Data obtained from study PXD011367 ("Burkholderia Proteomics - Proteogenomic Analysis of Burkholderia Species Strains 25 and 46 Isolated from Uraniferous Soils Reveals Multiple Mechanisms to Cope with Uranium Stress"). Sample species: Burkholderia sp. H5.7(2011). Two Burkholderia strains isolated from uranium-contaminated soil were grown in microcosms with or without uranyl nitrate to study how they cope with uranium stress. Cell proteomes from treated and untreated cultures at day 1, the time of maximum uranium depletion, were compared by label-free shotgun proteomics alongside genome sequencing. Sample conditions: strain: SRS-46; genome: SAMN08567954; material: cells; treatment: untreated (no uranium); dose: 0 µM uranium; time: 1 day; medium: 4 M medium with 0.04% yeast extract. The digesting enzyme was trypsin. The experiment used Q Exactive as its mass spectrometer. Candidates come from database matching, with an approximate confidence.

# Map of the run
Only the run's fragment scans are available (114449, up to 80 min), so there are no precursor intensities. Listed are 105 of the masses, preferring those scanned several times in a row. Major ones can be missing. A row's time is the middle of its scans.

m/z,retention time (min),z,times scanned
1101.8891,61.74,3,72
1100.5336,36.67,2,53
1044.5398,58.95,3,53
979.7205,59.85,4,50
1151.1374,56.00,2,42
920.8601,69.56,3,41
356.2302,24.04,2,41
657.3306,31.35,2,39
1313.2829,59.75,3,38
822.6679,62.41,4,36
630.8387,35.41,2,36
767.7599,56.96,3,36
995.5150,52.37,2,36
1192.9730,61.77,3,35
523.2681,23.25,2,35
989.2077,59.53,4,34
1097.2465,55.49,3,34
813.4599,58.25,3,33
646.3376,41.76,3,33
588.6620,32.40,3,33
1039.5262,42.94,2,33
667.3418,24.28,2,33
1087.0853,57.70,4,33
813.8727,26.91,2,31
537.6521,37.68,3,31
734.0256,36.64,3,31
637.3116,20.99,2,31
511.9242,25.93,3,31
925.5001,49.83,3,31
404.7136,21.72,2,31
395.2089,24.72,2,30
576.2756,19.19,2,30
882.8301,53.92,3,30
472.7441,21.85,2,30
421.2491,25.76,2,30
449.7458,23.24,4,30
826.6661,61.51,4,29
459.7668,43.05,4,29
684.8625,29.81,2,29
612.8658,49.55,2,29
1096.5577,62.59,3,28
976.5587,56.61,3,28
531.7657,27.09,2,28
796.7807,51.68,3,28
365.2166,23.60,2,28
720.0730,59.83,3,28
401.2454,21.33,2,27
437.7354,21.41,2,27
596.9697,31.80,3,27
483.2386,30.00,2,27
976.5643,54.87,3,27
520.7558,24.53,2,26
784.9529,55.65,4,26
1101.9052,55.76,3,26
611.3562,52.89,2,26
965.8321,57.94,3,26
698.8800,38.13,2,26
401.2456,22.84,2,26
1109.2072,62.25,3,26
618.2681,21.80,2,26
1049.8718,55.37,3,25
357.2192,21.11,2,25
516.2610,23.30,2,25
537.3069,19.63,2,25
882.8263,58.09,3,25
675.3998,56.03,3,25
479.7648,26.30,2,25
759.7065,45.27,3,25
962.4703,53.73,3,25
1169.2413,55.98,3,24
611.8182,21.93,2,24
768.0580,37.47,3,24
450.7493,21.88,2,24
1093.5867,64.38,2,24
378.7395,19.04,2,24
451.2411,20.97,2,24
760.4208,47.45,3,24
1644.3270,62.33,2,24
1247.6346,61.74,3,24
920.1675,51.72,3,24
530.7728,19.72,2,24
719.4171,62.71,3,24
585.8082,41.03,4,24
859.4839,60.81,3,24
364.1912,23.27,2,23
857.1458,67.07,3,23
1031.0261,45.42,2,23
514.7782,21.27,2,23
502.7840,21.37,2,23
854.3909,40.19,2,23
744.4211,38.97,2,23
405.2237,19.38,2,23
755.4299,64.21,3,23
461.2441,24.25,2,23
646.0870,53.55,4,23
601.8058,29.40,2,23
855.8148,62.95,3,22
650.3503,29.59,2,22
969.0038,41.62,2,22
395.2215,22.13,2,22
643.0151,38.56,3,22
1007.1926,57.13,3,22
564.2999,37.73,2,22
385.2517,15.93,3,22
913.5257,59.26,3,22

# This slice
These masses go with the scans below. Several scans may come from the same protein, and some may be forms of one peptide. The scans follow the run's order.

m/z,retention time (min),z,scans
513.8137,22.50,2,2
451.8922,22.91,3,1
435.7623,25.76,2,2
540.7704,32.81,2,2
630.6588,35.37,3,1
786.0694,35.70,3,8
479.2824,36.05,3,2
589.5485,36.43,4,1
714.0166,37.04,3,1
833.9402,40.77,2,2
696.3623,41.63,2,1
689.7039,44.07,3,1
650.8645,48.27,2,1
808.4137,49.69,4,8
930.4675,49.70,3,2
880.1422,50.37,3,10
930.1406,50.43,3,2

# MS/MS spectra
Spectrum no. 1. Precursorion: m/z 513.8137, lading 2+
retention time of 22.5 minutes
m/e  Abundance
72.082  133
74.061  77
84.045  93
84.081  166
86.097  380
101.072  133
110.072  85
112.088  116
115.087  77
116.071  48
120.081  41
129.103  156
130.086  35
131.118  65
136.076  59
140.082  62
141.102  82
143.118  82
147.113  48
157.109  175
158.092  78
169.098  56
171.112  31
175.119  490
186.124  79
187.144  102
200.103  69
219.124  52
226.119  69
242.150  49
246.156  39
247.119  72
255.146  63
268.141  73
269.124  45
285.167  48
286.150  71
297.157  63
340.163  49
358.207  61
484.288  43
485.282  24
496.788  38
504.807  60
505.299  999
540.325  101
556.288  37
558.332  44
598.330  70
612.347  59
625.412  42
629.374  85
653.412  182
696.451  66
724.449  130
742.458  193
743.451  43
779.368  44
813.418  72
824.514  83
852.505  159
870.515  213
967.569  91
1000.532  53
Marked peaks:
mz,ion
175.119,y1+
558.332,y5+
629.374,y6+
742.458,y7+
870.515,y8+
285.167,b2+
540.325,b5+
653.412,b6+
724.449,b7+
852.505,b8+
157.109,y1-H2O+
158.092,y1-NH3+
286.150,y2-NH3+
612.347,y6-NH3+
268.141,b2-NH3+
625.412,a6+
696.451,a7+
824.514,a8+
504.807,parent-H2O++
505.299,parent-NH3++
200.103,AQ internal
242.150,QL internal
84.045,immonium Q-NH3
86.097,immonium L/I
101.072,immonium Q
112.088,immonium R-NH3
Candidate: RQLAALAQR [0.99]

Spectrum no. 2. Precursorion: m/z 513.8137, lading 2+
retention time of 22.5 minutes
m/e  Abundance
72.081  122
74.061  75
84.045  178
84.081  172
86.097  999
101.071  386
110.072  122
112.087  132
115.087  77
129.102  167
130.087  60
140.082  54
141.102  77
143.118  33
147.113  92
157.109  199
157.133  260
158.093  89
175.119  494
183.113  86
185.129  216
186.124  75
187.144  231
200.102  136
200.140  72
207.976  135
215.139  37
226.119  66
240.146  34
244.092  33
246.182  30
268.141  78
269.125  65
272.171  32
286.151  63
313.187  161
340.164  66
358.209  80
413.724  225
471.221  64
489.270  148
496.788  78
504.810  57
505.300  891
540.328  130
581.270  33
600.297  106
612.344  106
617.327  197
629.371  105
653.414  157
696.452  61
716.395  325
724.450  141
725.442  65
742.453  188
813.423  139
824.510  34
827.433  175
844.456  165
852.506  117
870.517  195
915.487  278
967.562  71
The same precursor as scan 1 and at about the same time. The peaks in common include scan 1's b5+, b6+, b7+, b8+, y1+, y6+, y7+ and y8+.
Marked peaks:
mz,ion
175.119,y1+
629.371,y6+
742.453,y7+
870.517,y8+
540.328,b5+
653.414,b6+
724.450,b7+
852.506,b8+
157.109,y1-H2O+
158.093,y1-NH3+
286.151,y2-NH3+
612.344,y6-NH3+
725.442,y7-NH3+
268.141,b2-NH3+
696.452,a7+
824.510,a8+
504.810,parent-H2O++
505.300,parent-NH3++
84.045,immonium Q-NH3
86.097,immonium L/I
101.071,immonium Q
112.087,immonium R-NH3
Candidate: RQLAALAQR [0.99]
Likely co-fragmented peptide: IAQVQDQVK/2 at m/z 514.79, with y1+ 147.113, b2+ 185.129, y2+ 246.182, b3+ 313.187, y4+ 489.270, y5+ 617.327, y6+ 716.395, y7+ 844.456, y8+ 915.487

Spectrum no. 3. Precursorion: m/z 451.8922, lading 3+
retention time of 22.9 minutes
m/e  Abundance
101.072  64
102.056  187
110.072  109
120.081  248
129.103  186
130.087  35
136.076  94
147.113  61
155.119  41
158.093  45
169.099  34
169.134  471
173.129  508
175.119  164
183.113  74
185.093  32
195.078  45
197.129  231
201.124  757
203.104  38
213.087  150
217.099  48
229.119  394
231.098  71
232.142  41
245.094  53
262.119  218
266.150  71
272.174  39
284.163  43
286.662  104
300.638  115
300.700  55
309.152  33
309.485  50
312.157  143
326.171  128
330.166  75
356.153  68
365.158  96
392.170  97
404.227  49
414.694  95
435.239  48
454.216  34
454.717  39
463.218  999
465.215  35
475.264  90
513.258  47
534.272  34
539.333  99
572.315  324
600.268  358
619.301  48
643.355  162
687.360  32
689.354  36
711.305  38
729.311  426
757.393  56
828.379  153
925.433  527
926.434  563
Marked peaks:
mz,ion
175.119,y1+
232.142,y2+
392.170,y3+
600.268,y5+
300.638,y5++
729.311,y6+
365.158,y6++
828.379,y7+
414.694,y7++
925.433,y8+
463.218,y8++
229.119,b2+
330.166,b3+
158.093,y1-NH3+
711.305,y6-H2O+
356.153,y6-H2O++
454.216,y8-H2O++
312.157,b3-H2O+
201.124,a2+
169.134,VP-CO internal
197.129,VP internal
203.104,ET-CO internal
213.087,ET-H2O internal
231.098,ET internal
326.171,PVE internal
102.056,immonium E
110.072,immonium H
454.717,y8-H2O++ iso1
926.434,y8+ iso1
Candidate: VETVPVEHAC(cam)GR [0.99]

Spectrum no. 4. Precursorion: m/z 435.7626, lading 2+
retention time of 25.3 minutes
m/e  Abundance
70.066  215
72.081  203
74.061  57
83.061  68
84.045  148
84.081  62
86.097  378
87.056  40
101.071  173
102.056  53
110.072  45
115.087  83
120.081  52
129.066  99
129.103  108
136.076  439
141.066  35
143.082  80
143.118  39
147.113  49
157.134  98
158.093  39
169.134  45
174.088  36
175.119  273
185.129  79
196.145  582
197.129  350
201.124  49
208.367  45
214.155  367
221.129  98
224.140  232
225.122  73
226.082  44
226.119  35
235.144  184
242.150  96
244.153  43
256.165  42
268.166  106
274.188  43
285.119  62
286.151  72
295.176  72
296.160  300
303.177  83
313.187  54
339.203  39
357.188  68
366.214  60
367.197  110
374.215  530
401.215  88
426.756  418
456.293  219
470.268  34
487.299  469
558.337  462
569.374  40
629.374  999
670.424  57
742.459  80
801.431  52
Against scan 1, this peptide measures about 156.10 Da lighter. Shared peaks include scan 1's y1+, y5+, y6+ and y7+.
Marked peaks:
mz,ion
175.119,y1+
303.177,y2+
374.215,y3+
487.299,y4+
244.153,y4++
558.337,y5+
629.374,y6+
742.459,y7+
242.150,b2+
313.187,b3+
158.093,y1-NH3+
286.151,y2-NH3+
357.188,y3-NH3+
470.268,y4-NH3+
224.140,b2-H2O+
225.122,b2-NH3+
295.176,b3-H2O+
296.160,b3-NH3+
366.214,b4-H2O+
367.197,b4-NH3+
101.071,a1+
214.155,a2+
426.756,parent-H2O++
115.087,AA-CO internal
143.082,AA internal
157.134,LA-CO internal
185.129,LA internal
256.165,LAA internal
84.045,immonium Q-NH3
86.097,immonium L/I
Candidate: QLAALAQR [0.98]

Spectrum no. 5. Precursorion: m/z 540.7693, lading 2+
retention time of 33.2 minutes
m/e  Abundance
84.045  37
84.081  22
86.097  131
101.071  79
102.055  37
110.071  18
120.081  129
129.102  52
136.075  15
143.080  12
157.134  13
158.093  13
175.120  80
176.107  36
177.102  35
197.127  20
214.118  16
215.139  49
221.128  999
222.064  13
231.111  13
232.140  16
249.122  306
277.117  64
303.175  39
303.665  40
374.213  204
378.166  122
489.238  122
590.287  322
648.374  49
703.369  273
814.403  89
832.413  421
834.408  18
Marked peaks:
mz,ion
175.120,y1+
232.140,y2+
303.175,y3+
374.213,y4+
489.238,y5+
590.287,y6+
703.369,y7+
832.413,y8+
249.122,b2+
378.166,b3+
158.093,y1-NH3+
814.403,y8-H2O+
231.111,b2-H2O+
221.128,a2+
143.080,AA internal
197.127,LT-H2O internal
215.139,LT internal
277.117,FE internal
84.045,immonium E-H2O
86.097,immonium L/I
102.055,immonium E
120.081,immonium F
Candidate: TFELTDAAGR [0.99]

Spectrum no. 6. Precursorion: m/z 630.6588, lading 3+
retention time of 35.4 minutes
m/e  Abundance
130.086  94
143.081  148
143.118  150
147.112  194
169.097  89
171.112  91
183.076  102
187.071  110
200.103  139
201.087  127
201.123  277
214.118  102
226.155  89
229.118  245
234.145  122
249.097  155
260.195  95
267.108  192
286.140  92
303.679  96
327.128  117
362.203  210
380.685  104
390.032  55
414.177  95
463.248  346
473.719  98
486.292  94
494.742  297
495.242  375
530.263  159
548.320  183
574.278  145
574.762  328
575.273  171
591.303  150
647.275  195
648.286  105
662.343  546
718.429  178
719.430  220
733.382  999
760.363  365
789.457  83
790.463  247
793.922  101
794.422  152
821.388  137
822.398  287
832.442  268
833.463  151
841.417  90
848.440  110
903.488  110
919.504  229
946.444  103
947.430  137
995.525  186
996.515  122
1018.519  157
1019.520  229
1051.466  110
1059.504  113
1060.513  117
Marked peaks:
mz,ion
147.112,y1+
234.145,y2+
647.275,b5+
760.363,b6+
380.685,b6++
494.742,b8++
1059.504,b9+
530.263,b9++
130.086,y1-NH3+
1060.513,b9+ iso1
Candidate: M(ox)NKQELIDAVAADAGLSK [0.90]

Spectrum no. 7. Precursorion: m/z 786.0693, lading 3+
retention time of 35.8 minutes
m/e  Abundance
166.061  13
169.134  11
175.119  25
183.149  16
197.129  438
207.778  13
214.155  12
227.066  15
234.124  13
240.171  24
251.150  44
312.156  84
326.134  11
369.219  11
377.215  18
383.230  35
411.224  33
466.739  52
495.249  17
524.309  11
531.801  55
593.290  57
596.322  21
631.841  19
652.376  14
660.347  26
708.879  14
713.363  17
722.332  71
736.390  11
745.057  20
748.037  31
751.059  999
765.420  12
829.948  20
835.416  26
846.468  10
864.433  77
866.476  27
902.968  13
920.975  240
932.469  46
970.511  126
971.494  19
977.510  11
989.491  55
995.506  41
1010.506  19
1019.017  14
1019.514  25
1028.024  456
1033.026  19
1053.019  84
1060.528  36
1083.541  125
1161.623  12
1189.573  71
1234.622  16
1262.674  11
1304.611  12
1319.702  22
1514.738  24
Marked peaks:
mz,ion
175.119,y1+
846.468,y8+
1161.623,y11+
902.968,y17++
995.506,y19++
1053.019,y20++
748.037,y21+++
251.150,b2+
Candidate: LHDGQEAGRTEPFAGETLLSAR via the M+1 peak [0.80] or another sequence or form [0.20]

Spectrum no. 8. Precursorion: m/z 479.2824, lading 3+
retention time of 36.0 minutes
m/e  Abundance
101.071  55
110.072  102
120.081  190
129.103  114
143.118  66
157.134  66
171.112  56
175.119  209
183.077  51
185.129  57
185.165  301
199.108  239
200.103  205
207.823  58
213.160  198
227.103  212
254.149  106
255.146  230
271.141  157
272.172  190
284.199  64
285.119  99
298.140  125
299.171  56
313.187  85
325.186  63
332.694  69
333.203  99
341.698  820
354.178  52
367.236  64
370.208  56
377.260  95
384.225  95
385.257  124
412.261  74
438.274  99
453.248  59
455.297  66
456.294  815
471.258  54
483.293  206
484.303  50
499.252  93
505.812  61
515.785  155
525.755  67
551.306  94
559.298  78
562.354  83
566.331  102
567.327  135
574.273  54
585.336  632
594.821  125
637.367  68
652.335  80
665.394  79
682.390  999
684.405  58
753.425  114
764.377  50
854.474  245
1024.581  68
Marked peaks:
mz,ion
175.119,y1+
272.172,y2+
385.257,y3+
456.294,y4+
585.336,y5+
682.390,y6+
341.698,y6++
753.425,y7+
854.474,y8+
1024.581,y10+
213.160,b2+
284.199,b3+
412.261,b4+
483.293,b5+
255.146,y2-NH3+
567.327,y5-H2O+
332.694,y6-H2O++
665.394,b7-H2O+
185.165,a2+
455.297,a5+
143.118,AV-CO internal
157.134,LA-CO internal
171.112,AV internal
185.129,LA internal
199.108,PE-CO internal
200.103,AQ internal
227.103,PE internal
271.141,AQA internal
298.140,APE internal
299.171,QAV internal
313.187,LAQ internal
370.208,AQAV internal
384.225,LAQA internal
101.071,immonium Q
Candidate: VLAQAVTAPEALPR [0.99]

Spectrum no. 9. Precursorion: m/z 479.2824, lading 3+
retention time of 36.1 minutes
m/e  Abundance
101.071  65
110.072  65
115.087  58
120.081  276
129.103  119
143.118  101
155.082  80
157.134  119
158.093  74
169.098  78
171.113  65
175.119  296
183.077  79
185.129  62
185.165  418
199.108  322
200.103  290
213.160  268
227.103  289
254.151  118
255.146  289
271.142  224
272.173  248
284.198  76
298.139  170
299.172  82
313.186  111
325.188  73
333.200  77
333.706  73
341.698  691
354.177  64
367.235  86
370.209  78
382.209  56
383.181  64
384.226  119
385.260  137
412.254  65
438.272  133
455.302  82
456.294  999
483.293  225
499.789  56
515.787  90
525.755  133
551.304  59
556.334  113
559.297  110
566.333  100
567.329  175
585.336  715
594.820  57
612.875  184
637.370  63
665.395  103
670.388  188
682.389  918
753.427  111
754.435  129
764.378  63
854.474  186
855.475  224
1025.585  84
Same precursor as scan 8 and at about the same time. The peaks in common include scan 8's y2+, y3+, y4+, y5+, y6+, y6++, y7+ and y8+.
Marked peaks:
mz,ion
175.119,y1+
272.173,y2+
385.260,y3+
456.294,y4+
585.336,y5+
682.389,y6+
341.698,y6++
753.427,y7+
854.474,y8+
213.160,b2+
284.198,b3+
412.254,b4+
483.293,b5+
158.093,y1-NH3+
255.146,y2-NH3+
567.329,y5-H2O+
665.395,b7-H2O+
185.165,a2+
143.118,AV-CO internal
157.134,LA-CO internal
169.098,AP internal
171.113,AV internal
185.129,LA internal
199.108,PE-CO internal
200.103,AQ internal
227.103,PE internal
271.142,AQA internal
298.139,APE internal
299.172,QAV internal
313.186,LAQ internal
370.209,AQAV internal
384.226,LAQA internal
101.071,immonium Q
Candidate: VLAQAVTAPEALPR [0.99]

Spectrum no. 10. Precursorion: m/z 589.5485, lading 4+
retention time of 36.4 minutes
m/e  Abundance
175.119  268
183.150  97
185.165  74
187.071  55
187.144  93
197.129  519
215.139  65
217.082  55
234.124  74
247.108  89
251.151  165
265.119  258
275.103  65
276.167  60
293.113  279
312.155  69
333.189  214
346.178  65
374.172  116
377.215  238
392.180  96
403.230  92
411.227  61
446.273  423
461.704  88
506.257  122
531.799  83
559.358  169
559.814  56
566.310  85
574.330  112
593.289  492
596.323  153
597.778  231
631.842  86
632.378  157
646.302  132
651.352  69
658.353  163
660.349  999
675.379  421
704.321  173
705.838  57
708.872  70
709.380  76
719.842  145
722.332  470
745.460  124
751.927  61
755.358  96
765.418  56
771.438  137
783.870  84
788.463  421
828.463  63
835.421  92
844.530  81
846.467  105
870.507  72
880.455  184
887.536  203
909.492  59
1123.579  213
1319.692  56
Marked peaks:
mz,ion
175.119,y1+
333.189,y3+
446.273,y4+
559.358,y5+
846.467,y8+
251.151,b2+
597.778,b11++
646.302,b12++
719.842,b13++
755.358,b14++
783.870,b15++
771.438,y7-H2O+
828.463,y8-H2O+
374.172,EPF internal
Candidate: LHDGQEAGRTEPFAGETLLSAR [0.90]

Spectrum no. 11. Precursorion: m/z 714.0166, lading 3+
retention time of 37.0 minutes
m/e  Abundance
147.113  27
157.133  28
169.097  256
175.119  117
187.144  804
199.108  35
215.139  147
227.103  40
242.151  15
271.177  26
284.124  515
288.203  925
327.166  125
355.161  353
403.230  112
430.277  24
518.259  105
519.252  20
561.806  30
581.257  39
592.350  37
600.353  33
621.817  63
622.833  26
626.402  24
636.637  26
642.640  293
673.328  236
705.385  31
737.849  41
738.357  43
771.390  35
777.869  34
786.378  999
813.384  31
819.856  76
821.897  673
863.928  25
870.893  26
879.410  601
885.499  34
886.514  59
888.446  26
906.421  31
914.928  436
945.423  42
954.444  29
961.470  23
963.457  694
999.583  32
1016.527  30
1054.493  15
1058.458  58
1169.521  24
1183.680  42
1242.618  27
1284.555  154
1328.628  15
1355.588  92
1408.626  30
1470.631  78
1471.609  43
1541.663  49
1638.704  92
Marked peaks:
mz,ion
175.119,y1+
288.203,y2+
403.230,y3+
518.259,y4+
945.423,y9+
673.328,y12++
737.849,y13++
786.378,y14++
821.897,y15++
879.410,y16++
914.928,y17++
963.457,y18++
642.640,y18+++
215.139,b2+
271.177,y2-NH3+
1328.628,y12-NH3+
777.869,y14-NH3++
813.384,y15-NH3++
870.893,y16-NH3++
906.421,y17-NH3++
954.444,y18-H2O++
187.144,a2+
169.097,PA internal
199.108,PE-CO internal
227.103,PE internal
284.124,PAD internal
355.161,PADA internal
581.257,PADAPE internal
Candidate: TLPADAPEPFRGPASDDDLR [0.99]

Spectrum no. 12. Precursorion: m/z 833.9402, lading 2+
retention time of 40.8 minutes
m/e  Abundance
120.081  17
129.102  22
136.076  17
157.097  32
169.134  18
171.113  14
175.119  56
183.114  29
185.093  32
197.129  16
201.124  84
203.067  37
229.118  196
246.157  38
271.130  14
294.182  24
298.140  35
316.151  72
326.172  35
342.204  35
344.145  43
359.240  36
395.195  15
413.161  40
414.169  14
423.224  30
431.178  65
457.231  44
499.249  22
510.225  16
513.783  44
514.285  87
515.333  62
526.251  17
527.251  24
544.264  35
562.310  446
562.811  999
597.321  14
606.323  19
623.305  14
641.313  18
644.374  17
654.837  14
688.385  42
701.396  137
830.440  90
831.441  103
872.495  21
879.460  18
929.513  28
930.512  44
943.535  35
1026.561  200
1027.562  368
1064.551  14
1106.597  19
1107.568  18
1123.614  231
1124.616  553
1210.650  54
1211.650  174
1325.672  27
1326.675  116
Marked peaks: none
Candidate: no confident match

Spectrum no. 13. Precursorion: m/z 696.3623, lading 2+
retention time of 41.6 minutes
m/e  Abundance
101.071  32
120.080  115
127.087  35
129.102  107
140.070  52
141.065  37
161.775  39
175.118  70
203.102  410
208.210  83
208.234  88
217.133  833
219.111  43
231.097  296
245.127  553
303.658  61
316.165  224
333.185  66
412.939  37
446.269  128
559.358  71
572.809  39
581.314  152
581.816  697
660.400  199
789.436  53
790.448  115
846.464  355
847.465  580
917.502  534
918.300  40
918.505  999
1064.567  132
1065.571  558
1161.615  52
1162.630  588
Compared with scan 10, this peptide measures about 963.45 Da lighter. The peaks in common include that scan's y1+, y3+, y4+, y5+ and y8+.
Marked peaks:
mz,ion
175.118,y1+
333.185,y3+
446.269,y4+
559.358,y5+
660.400,y6+
789.436,y7+
846.464,y8+
917.502,y9+
1064.567,y10+
1161.615,y11+
581.314,y11++
231.097,b2+
316.165,y3-NH3+
572.809,y11-NH3++
203.102,a2+
120.080,immonium F
Candidate: TEPFAGETLLSAR [0.99]

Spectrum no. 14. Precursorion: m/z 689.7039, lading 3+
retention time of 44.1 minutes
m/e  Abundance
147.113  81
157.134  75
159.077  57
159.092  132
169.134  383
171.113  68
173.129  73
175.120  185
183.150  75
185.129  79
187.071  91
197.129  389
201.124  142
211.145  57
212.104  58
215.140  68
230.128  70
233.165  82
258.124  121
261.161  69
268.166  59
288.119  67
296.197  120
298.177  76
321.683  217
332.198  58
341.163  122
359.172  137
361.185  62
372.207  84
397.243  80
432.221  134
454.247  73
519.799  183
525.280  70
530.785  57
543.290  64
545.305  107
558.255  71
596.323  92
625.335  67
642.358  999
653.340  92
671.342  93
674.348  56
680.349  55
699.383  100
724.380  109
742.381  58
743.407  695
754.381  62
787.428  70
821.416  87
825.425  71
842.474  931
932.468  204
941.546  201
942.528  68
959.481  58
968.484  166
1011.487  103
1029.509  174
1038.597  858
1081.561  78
Marked peaks:
mz,ion
175.120,y1+
361.185,y3+
432.221,y4+
545.305,y5+
642.358,y6+
321.683,y6++
743.407,y7+
372.207,y7++
842.474,y8+
941.546,y9+
1038.597,y10+
519.799,y10++
258.124,b2+
359.172,b3+
543.290,b5+
1029.509,b11+
625.335,y6-NH3+
341.163,b3-H2O+
454.247,b4-H2O+
525.280,b5-H2O+
825.425,b9-H2O+
1011.487,b11-H2O+
230.128,a2+
157.134,LA-CO internal
159.077,TG internal
169.134,PV-CO internal
173.129,VT-CO internal
183.150,PL-CO internal
185.129,LA internal
187.071,GE internal
197.129,PV internal
201.124,VT internal
211.145,PL internal
215.140,TL internal
296.197,PVV internal
397.243,PVVT internal
159.092,immonium W
Candidate: WATLATGAAGEPVVTPLAGER [0.98]
Likely co-fragmented peptide: TPVIFFETPATR/2 at m/z 689.88, with b3+ 298.177, y6+ 674.348, y7+ 821.416, y8+ 968.484

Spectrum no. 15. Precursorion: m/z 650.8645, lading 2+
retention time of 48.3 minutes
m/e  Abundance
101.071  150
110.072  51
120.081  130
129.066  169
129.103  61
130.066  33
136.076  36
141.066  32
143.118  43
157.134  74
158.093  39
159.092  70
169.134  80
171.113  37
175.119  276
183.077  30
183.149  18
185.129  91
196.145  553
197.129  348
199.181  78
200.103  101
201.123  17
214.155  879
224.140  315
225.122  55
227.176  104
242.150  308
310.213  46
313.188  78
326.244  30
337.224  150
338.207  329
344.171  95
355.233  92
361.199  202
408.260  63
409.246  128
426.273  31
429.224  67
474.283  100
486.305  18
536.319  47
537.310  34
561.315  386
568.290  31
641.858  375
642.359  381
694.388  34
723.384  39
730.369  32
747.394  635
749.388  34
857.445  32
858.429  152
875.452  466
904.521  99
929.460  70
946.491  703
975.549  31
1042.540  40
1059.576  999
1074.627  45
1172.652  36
Marked peaks:
mz,ion
175.119,y1+
361.199,y2+
474.283,y3+
561.315,y4+
747.394,y5+
875.452,y6+
946.491,y7+
1059.576,y8+
1172.652,y9+
242.150,b2+
355.233,b3+
426.273,b4+
158.093,y1-NH3+
344.171,y2-NH3+
730.369,y5-NH3+
857.445,y6-H2O+
858.429,y6-NH3+
429.224,y6-H2O++
929.460,y7-NH3+
1042.540,y8-NH3+
224.140,b2-H2O+
225.122,b2-NH3+
337.224,b3-H2O+
338.207,b3-NH3+
408.260,b4-H2O+
409.246,b4-NH3+
536.319,b5-H2O+
723.384,b6-NH3+
101.071,a1+
214.155,a2+
641.858,parent-H2O++
157.134,LA-CO internal
185.129,LA internal
199.181,IL-CO internal
200.103,AQ internal
201.123,SI internal
227.176,IL internal
313.188,LAQ internal
159.092,immonium W
642.359,parent-H2O++ iso1
Candidate: QILAQWSIWR [0.99]

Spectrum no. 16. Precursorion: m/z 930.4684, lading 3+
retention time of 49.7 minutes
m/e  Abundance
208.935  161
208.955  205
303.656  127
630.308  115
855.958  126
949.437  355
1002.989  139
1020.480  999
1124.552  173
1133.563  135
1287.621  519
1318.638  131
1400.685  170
Marked peaks:
mz,ion
949.437,y8+
1020.480,y9+
1133.563,y10+
1318.638,y12+
1124.552,b11+
1287.621,b12+
1400.685,b13+
Candidate: LSETAIHN(deam)GTVYLAGQIAEDTTQDIK [0.75] or another sequence or form [0.25]

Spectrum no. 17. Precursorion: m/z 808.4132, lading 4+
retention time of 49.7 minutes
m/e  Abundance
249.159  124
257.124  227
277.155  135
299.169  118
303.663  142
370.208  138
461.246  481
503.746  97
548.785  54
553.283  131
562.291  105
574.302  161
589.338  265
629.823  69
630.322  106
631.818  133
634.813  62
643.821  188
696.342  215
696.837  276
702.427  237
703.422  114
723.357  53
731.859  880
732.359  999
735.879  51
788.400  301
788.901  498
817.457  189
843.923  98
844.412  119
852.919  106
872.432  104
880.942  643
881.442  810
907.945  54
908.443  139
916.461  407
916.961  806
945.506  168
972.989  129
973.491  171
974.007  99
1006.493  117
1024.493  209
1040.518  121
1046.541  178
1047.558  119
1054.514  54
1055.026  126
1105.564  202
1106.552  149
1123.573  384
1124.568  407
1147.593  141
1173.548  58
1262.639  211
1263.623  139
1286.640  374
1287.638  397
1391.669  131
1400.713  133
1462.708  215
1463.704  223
Marked peaks:
mz,ion
461.246,y4+
589.338,y5+
702.427,y6+
817.457,y7+
945.506,y8+
1046.541,y9+
1147.593,y10+
574.302,y10++
1262.639,y11+
631.818,y11++
1391.669,y12+
696.342,y12++
1462.708,y13+
731.859,y13++
788.400,y14++
880.942,y16++
916.461,y17++
972.989,y18++
1054.514,y19++
1400.713,y26++
1024.493,b10+
1123.573,b11+
562.291,b11++
1286.640,b12+
643.821,b12++
735.879,b14++
723.357,y13-NH3++
843.923,y15-NH3++
872.432,y16-NH3++
907.945,y17-NH3++
1006.493,b10-H2O+
503.746,b10-H2O++
1105.564,b11-H2O+
1106.552,b11-NH3+
553.283,b11-H2O++
634.813,b12-H2O++
249.159,YL-CO internal
257.124,AGQ internal
277.155,YL internal
299.169,GQI internal
370.208,LAGQ internal
732.359,y13++ iso1
788.901,y14++ iso1
881.442,y16++ iso1
916.961,y17++ iso1
973.491,y18++ iso1
1124.568,b11+ iso1
1287.638,b12+ iso1
1463.704,y13+ iso1
Candidate: LSETAIHNGTVYLAGQIAEDTTQDIKGQTR [0.99]

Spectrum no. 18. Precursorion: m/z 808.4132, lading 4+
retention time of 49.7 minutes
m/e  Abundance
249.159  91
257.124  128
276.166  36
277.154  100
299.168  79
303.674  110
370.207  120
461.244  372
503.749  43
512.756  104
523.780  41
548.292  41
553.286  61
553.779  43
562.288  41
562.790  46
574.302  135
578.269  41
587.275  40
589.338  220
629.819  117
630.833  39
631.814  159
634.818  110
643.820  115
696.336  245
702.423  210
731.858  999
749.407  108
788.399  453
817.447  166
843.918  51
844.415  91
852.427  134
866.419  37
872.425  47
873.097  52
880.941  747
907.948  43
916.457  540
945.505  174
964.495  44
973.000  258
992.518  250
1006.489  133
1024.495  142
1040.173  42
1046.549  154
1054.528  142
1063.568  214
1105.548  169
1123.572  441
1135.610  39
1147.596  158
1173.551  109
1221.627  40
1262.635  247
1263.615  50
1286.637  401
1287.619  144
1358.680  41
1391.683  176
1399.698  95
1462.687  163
Same precursor as scan 17 and at about the same time. Shared peaks include scan 17's y12++, y13+, y13++, y14++, y16++, y17++, y18++ and y19++.
Marked peaks:
mz,ion
276.166,y2+
461.244,y4+
589.338,y5+
702.423,y6+
817.447,y7+
945.505,y8+
1046.549,y9+
523.780,y9++
1147.596,y10+
574.302,y10++
1262.635,y11+
631.814,y11++
1391.683,y12+
696.336,y12++
1462.687,y13+
731.858,y13++
788.399,y14++
852.427,y15++
880.941,y16++
916.457,y17++
973.000,y18++
1054.528,y19++
866.419,b8+
1024.495,b10+
512.756,b10++
1123.572,b11+
562.288,b11++
1286.637,b12+
643.820,b12++
1399.698,b13+
843.918,y15-NH3++
872.425,y16-NH3++
907.948,y17-NH3++
964.495,y18-NH3++
1006.489,b10-H2O+
503.749,b10-H2O++
1105.548,b11-H2O+
553.286,b11-H2O++
553.779,b11-NH3++
634.818,b12-H2O++
249.159,YL-CO internal
257.124,AGQ internal
277.154,YL internal
299.168,GQI internal
370.207,LAGQ internal
562.790,b11++ iso1
844.415,y15-NH3++ iso1
Candidate: LSETAIHNGTVYLAGQIAEDTTQDIKGQTR [0.99]

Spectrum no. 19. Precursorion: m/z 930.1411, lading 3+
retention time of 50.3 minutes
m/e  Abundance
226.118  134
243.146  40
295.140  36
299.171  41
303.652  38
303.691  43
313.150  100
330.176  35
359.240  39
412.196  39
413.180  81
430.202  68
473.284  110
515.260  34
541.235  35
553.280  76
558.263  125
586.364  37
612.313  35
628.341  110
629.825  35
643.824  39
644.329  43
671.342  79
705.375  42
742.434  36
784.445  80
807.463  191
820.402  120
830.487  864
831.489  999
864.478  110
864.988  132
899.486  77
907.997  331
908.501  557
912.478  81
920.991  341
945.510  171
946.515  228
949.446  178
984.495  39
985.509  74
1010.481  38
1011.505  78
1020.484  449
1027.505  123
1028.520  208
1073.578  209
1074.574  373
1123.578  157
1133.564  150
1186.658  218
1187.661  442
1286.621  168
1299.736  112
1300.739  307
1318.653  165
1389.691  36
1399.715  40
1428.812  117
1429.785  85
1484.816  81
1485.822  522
Relative to scan 17, this peptide measures about 442.22 Da lighter. Recurring here: that scan's b11+, b12+ and b12++. Shifted by that mass: scan 17's y10+ to 705.375 (y6+ here), y11+ to 820.402 (y7+ here), y12+ to 949.446 (y8+ here), y13+ to 1020.484 (y9+ here).
Marked peaks:
mz,ion
705.375,y6+
820.402,y7+
949.446,y8+
1020.484,y9+
1133.564,y10+
1318.653,y12+
1389.691,y13+
1123.578,b11+
1286.621,b12+
643.824,b12++
1399.715,b13+
1010.481,y19-NH3++
553.280,b11-H2O++
644.329,b12++ iso1
Candidate: LSETAIHNGTVYLAGQIAEDTTQDIK [0.90]

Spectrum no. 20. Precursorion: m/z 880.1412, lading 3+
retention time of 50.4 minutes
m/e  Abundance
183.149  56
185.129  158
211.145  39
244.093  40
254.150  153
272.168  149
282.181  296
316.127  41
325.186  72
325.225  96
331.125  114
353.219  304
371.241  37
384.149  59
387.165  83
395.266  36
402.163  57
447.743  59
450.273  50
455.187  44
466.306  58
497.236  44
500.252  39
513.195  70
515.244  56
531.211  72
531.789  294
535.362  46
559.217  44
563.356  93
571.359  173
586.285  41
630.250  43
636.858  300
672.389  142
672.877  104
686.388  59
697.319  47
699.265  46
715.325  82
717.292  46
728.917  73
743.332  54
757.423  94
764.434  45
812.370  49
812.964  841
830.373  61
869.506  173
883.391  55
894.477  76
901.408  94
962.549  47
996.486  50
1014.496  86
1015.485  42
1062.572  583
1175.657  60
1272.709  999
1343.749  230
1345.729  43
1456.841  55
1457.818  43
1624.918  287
Marked peaks:
mz,ion
371.241,y3+
571.359,y5+
686.388,y6+
757.423,y7+
894.477,y8+
447.743,y8++
1062.572,y10+
531.789,y10++
1175.657,y11+
1272.709,y12+
636.858,y12++
1343.749,y13+
1456.841,y14+
728.917,y14++
764.434,y15++
1624.918,y16+
812.964,y16++
869.506,y17++
962.549,y18++
185.129,b2+
515.244,b6+
586.285,b7+
715.325,b8+
901.408,b9+
1014.496,b10+
254.150,b3-H2O+
325.186,b4-H2O+
497.236,b6-H2O+
697.319,b8-H2O+
883.391,b9-H2O+
996.486,b10-H2O+
183.149,LP-CO internal
211.145,LP internal
244.093,AGD internal
282.181,LPA internal
331.125,SAGD internal
353.219,PALA internal
387.165,AEW internal
395.266,LPAL internal
450.273,PALAP internal
500.252,AEWL internal
563.356,PALAPL internal
Candidate: ALSAGDAEWLPALAPLPAHADTVVPR [0.99]

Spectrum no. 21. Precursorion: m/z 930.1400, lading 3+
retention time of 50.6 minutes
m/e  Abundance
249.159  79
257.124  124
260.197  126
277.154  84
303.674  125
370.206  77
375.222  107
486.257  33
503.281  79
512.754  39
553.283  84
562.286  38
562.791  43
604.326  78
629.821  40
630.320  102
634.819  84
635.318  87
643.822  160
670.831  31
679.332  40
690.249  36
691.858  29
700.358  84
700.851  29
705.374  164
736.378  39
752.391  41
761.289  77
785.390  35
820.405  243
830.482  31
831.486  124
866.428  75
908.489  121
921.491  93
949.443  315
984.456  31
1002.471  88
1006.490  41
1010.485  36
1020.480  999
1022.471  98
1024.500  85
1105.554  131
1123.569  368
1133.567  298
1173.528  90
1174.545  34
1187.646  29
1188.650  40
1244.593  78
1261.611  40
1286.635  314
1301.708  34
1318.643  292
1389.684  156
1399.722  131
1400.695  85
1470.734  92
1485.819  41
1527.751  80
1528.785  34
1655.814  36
Same precursor as scan 19 and at about the same time. The peaks in common include that scan's b13+, y6+, y7+, y8+, y9+, y10+, y12+ and y13+.
Marked peaks:
mz,ion
260.197,y2+
375.222,y3+
503.281,y4+
604.326,y5+
705.374,y6+
820.405,y7+
949.443,y8+
1020.480,y9+
1133.567,y10+
1261.611,y11+
1318.643,y12+
1389.684,y13+
752.391,b7+
866.428,b8+
1024.500,b10+
512.754,b10++
1123.569,b11+
562.286,b11++
1286.635,b12+
643.822,b12++
1399.722,b13+
700.358,b13++
1470.734,b14+
1527.751,b15+
1655.814,b16+
486.257,y4-NH3+
1002.471,y9-H2O+
1244.593,y11-NH3+
1010.485,y19-NH3++
1006.490,b10-H2O+
1105.554,b11-H2O+
553.283,b11-H2O++
634.819,b12-H2O++
635.318,b12-NH3++
691.858,b13-NH3++
249.159,YL-CO internal
257.124,AGQ internal
277.154,YL internal
370.206,LAGQ internal
562.791,b11++ iso1
Candidate: LSETAIHNGTVYLAGQIAEDTTQDIK [0.99]

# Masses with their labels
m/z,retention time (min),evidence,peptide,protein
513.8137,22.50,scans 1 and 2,RQLAALAQR,Molybdopterin molybdenumtransferase (A0A1B4Q4C0)
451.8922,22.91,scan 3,VETVPVEHAC(cam)GR,Molybdopterin molybdenumtransferase (A0A1B4Q4C0)
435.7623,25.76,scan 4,QLAALAQR,Molybdopterin molybdenumtransferase (A0A1B4Q4C0)
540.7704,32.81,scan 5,TFELTDAAGR,Molybdopterin molybdenumtransferase (A0A1B4Q4C0)
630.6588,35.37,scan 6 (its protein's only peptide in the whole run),M(ox)NKQELIDAVAADAGLSK,DNA-binding protein (A0A103ZUZ1) (rests on one peptide)
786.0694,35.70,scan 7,LHDGQEAGRTEPFAGETLLSAR via the M+1 peak (uncertain),"Molybdopterin molybdenumtransferase (A0A1B4Q4C0), if the peptide is right"
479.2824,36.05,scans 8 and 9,VLAQAVTAPEALPR,Molybdopterin molybdenumtransferase (A0A1B4Q4C0)
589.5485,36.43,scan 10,LHDGQEAGRTEPFAGETLLSAR,Molybdopterin molybdenumtransferase (A0A1B4Q4C0)
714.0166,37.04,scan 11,TLPADAPEPFRGPASDDDLR,Molybdopterin molybdenumtransferase (A0A1B4Q4C0)
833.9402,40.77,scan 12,unknown,-
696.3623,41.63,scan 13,TEPFAGETLLSAR,Molybdopterin molybdenumtransferase (A0A1B4Q4C0)
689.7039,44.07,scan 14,WATLATGAAGEPVVTPLAGER,a variant or close relative of Molybdopterin molybdenumtransferase (A0A1B4Q4C0)
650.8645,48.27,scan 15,QILAQWSIWR,Molybdopterin molybdenumtransferase (A0A1B4Q4C0)
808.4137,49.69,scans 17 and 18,LSETAIHNGTVYLAGQIAEDTTQDIKGQTR,Aminoacrylate peracid reductase (A0A0J5X2E1)
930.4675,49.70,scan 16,LSETAIHN(deam)GTVYLAGQIAEDTTQDIK (uncertain),"Aminoacrylate peracid reductase (A0A0J5X2E1), if the peptide is right"
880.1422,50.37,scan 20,ALSAGDAEWLPALAPLPAHADTVVPR,Molybdopterin molybdenumtransferase (A0A1B4Q4C0)
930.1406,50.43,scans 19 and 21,LSETAIHNGTVYLAGQIAEDTTQDIK,Aminoacrylate peracid reductase (A0A0J5X2E1)

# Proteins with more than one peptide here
- Scans 1, 2, 3, 4, 5, 8, 9, 10, 11, 13, 14, 15 and 20: 11 peptides of Molybdopterin molybdenumtransferase (WT26_26030, A0A1B4Q4C0, Burkholderia cepacia) or of its close relatives. Scan 7 may belong here too.
- Scans 17, 18, 19 and 21: 2 peptides of Aminoacrylate peracid reductase (VL15_06335, A0A0J5X2E1, Burkholderia cepacia). These scans cover residues 12-41 of its 117 residues. Scan 16 may belong here too.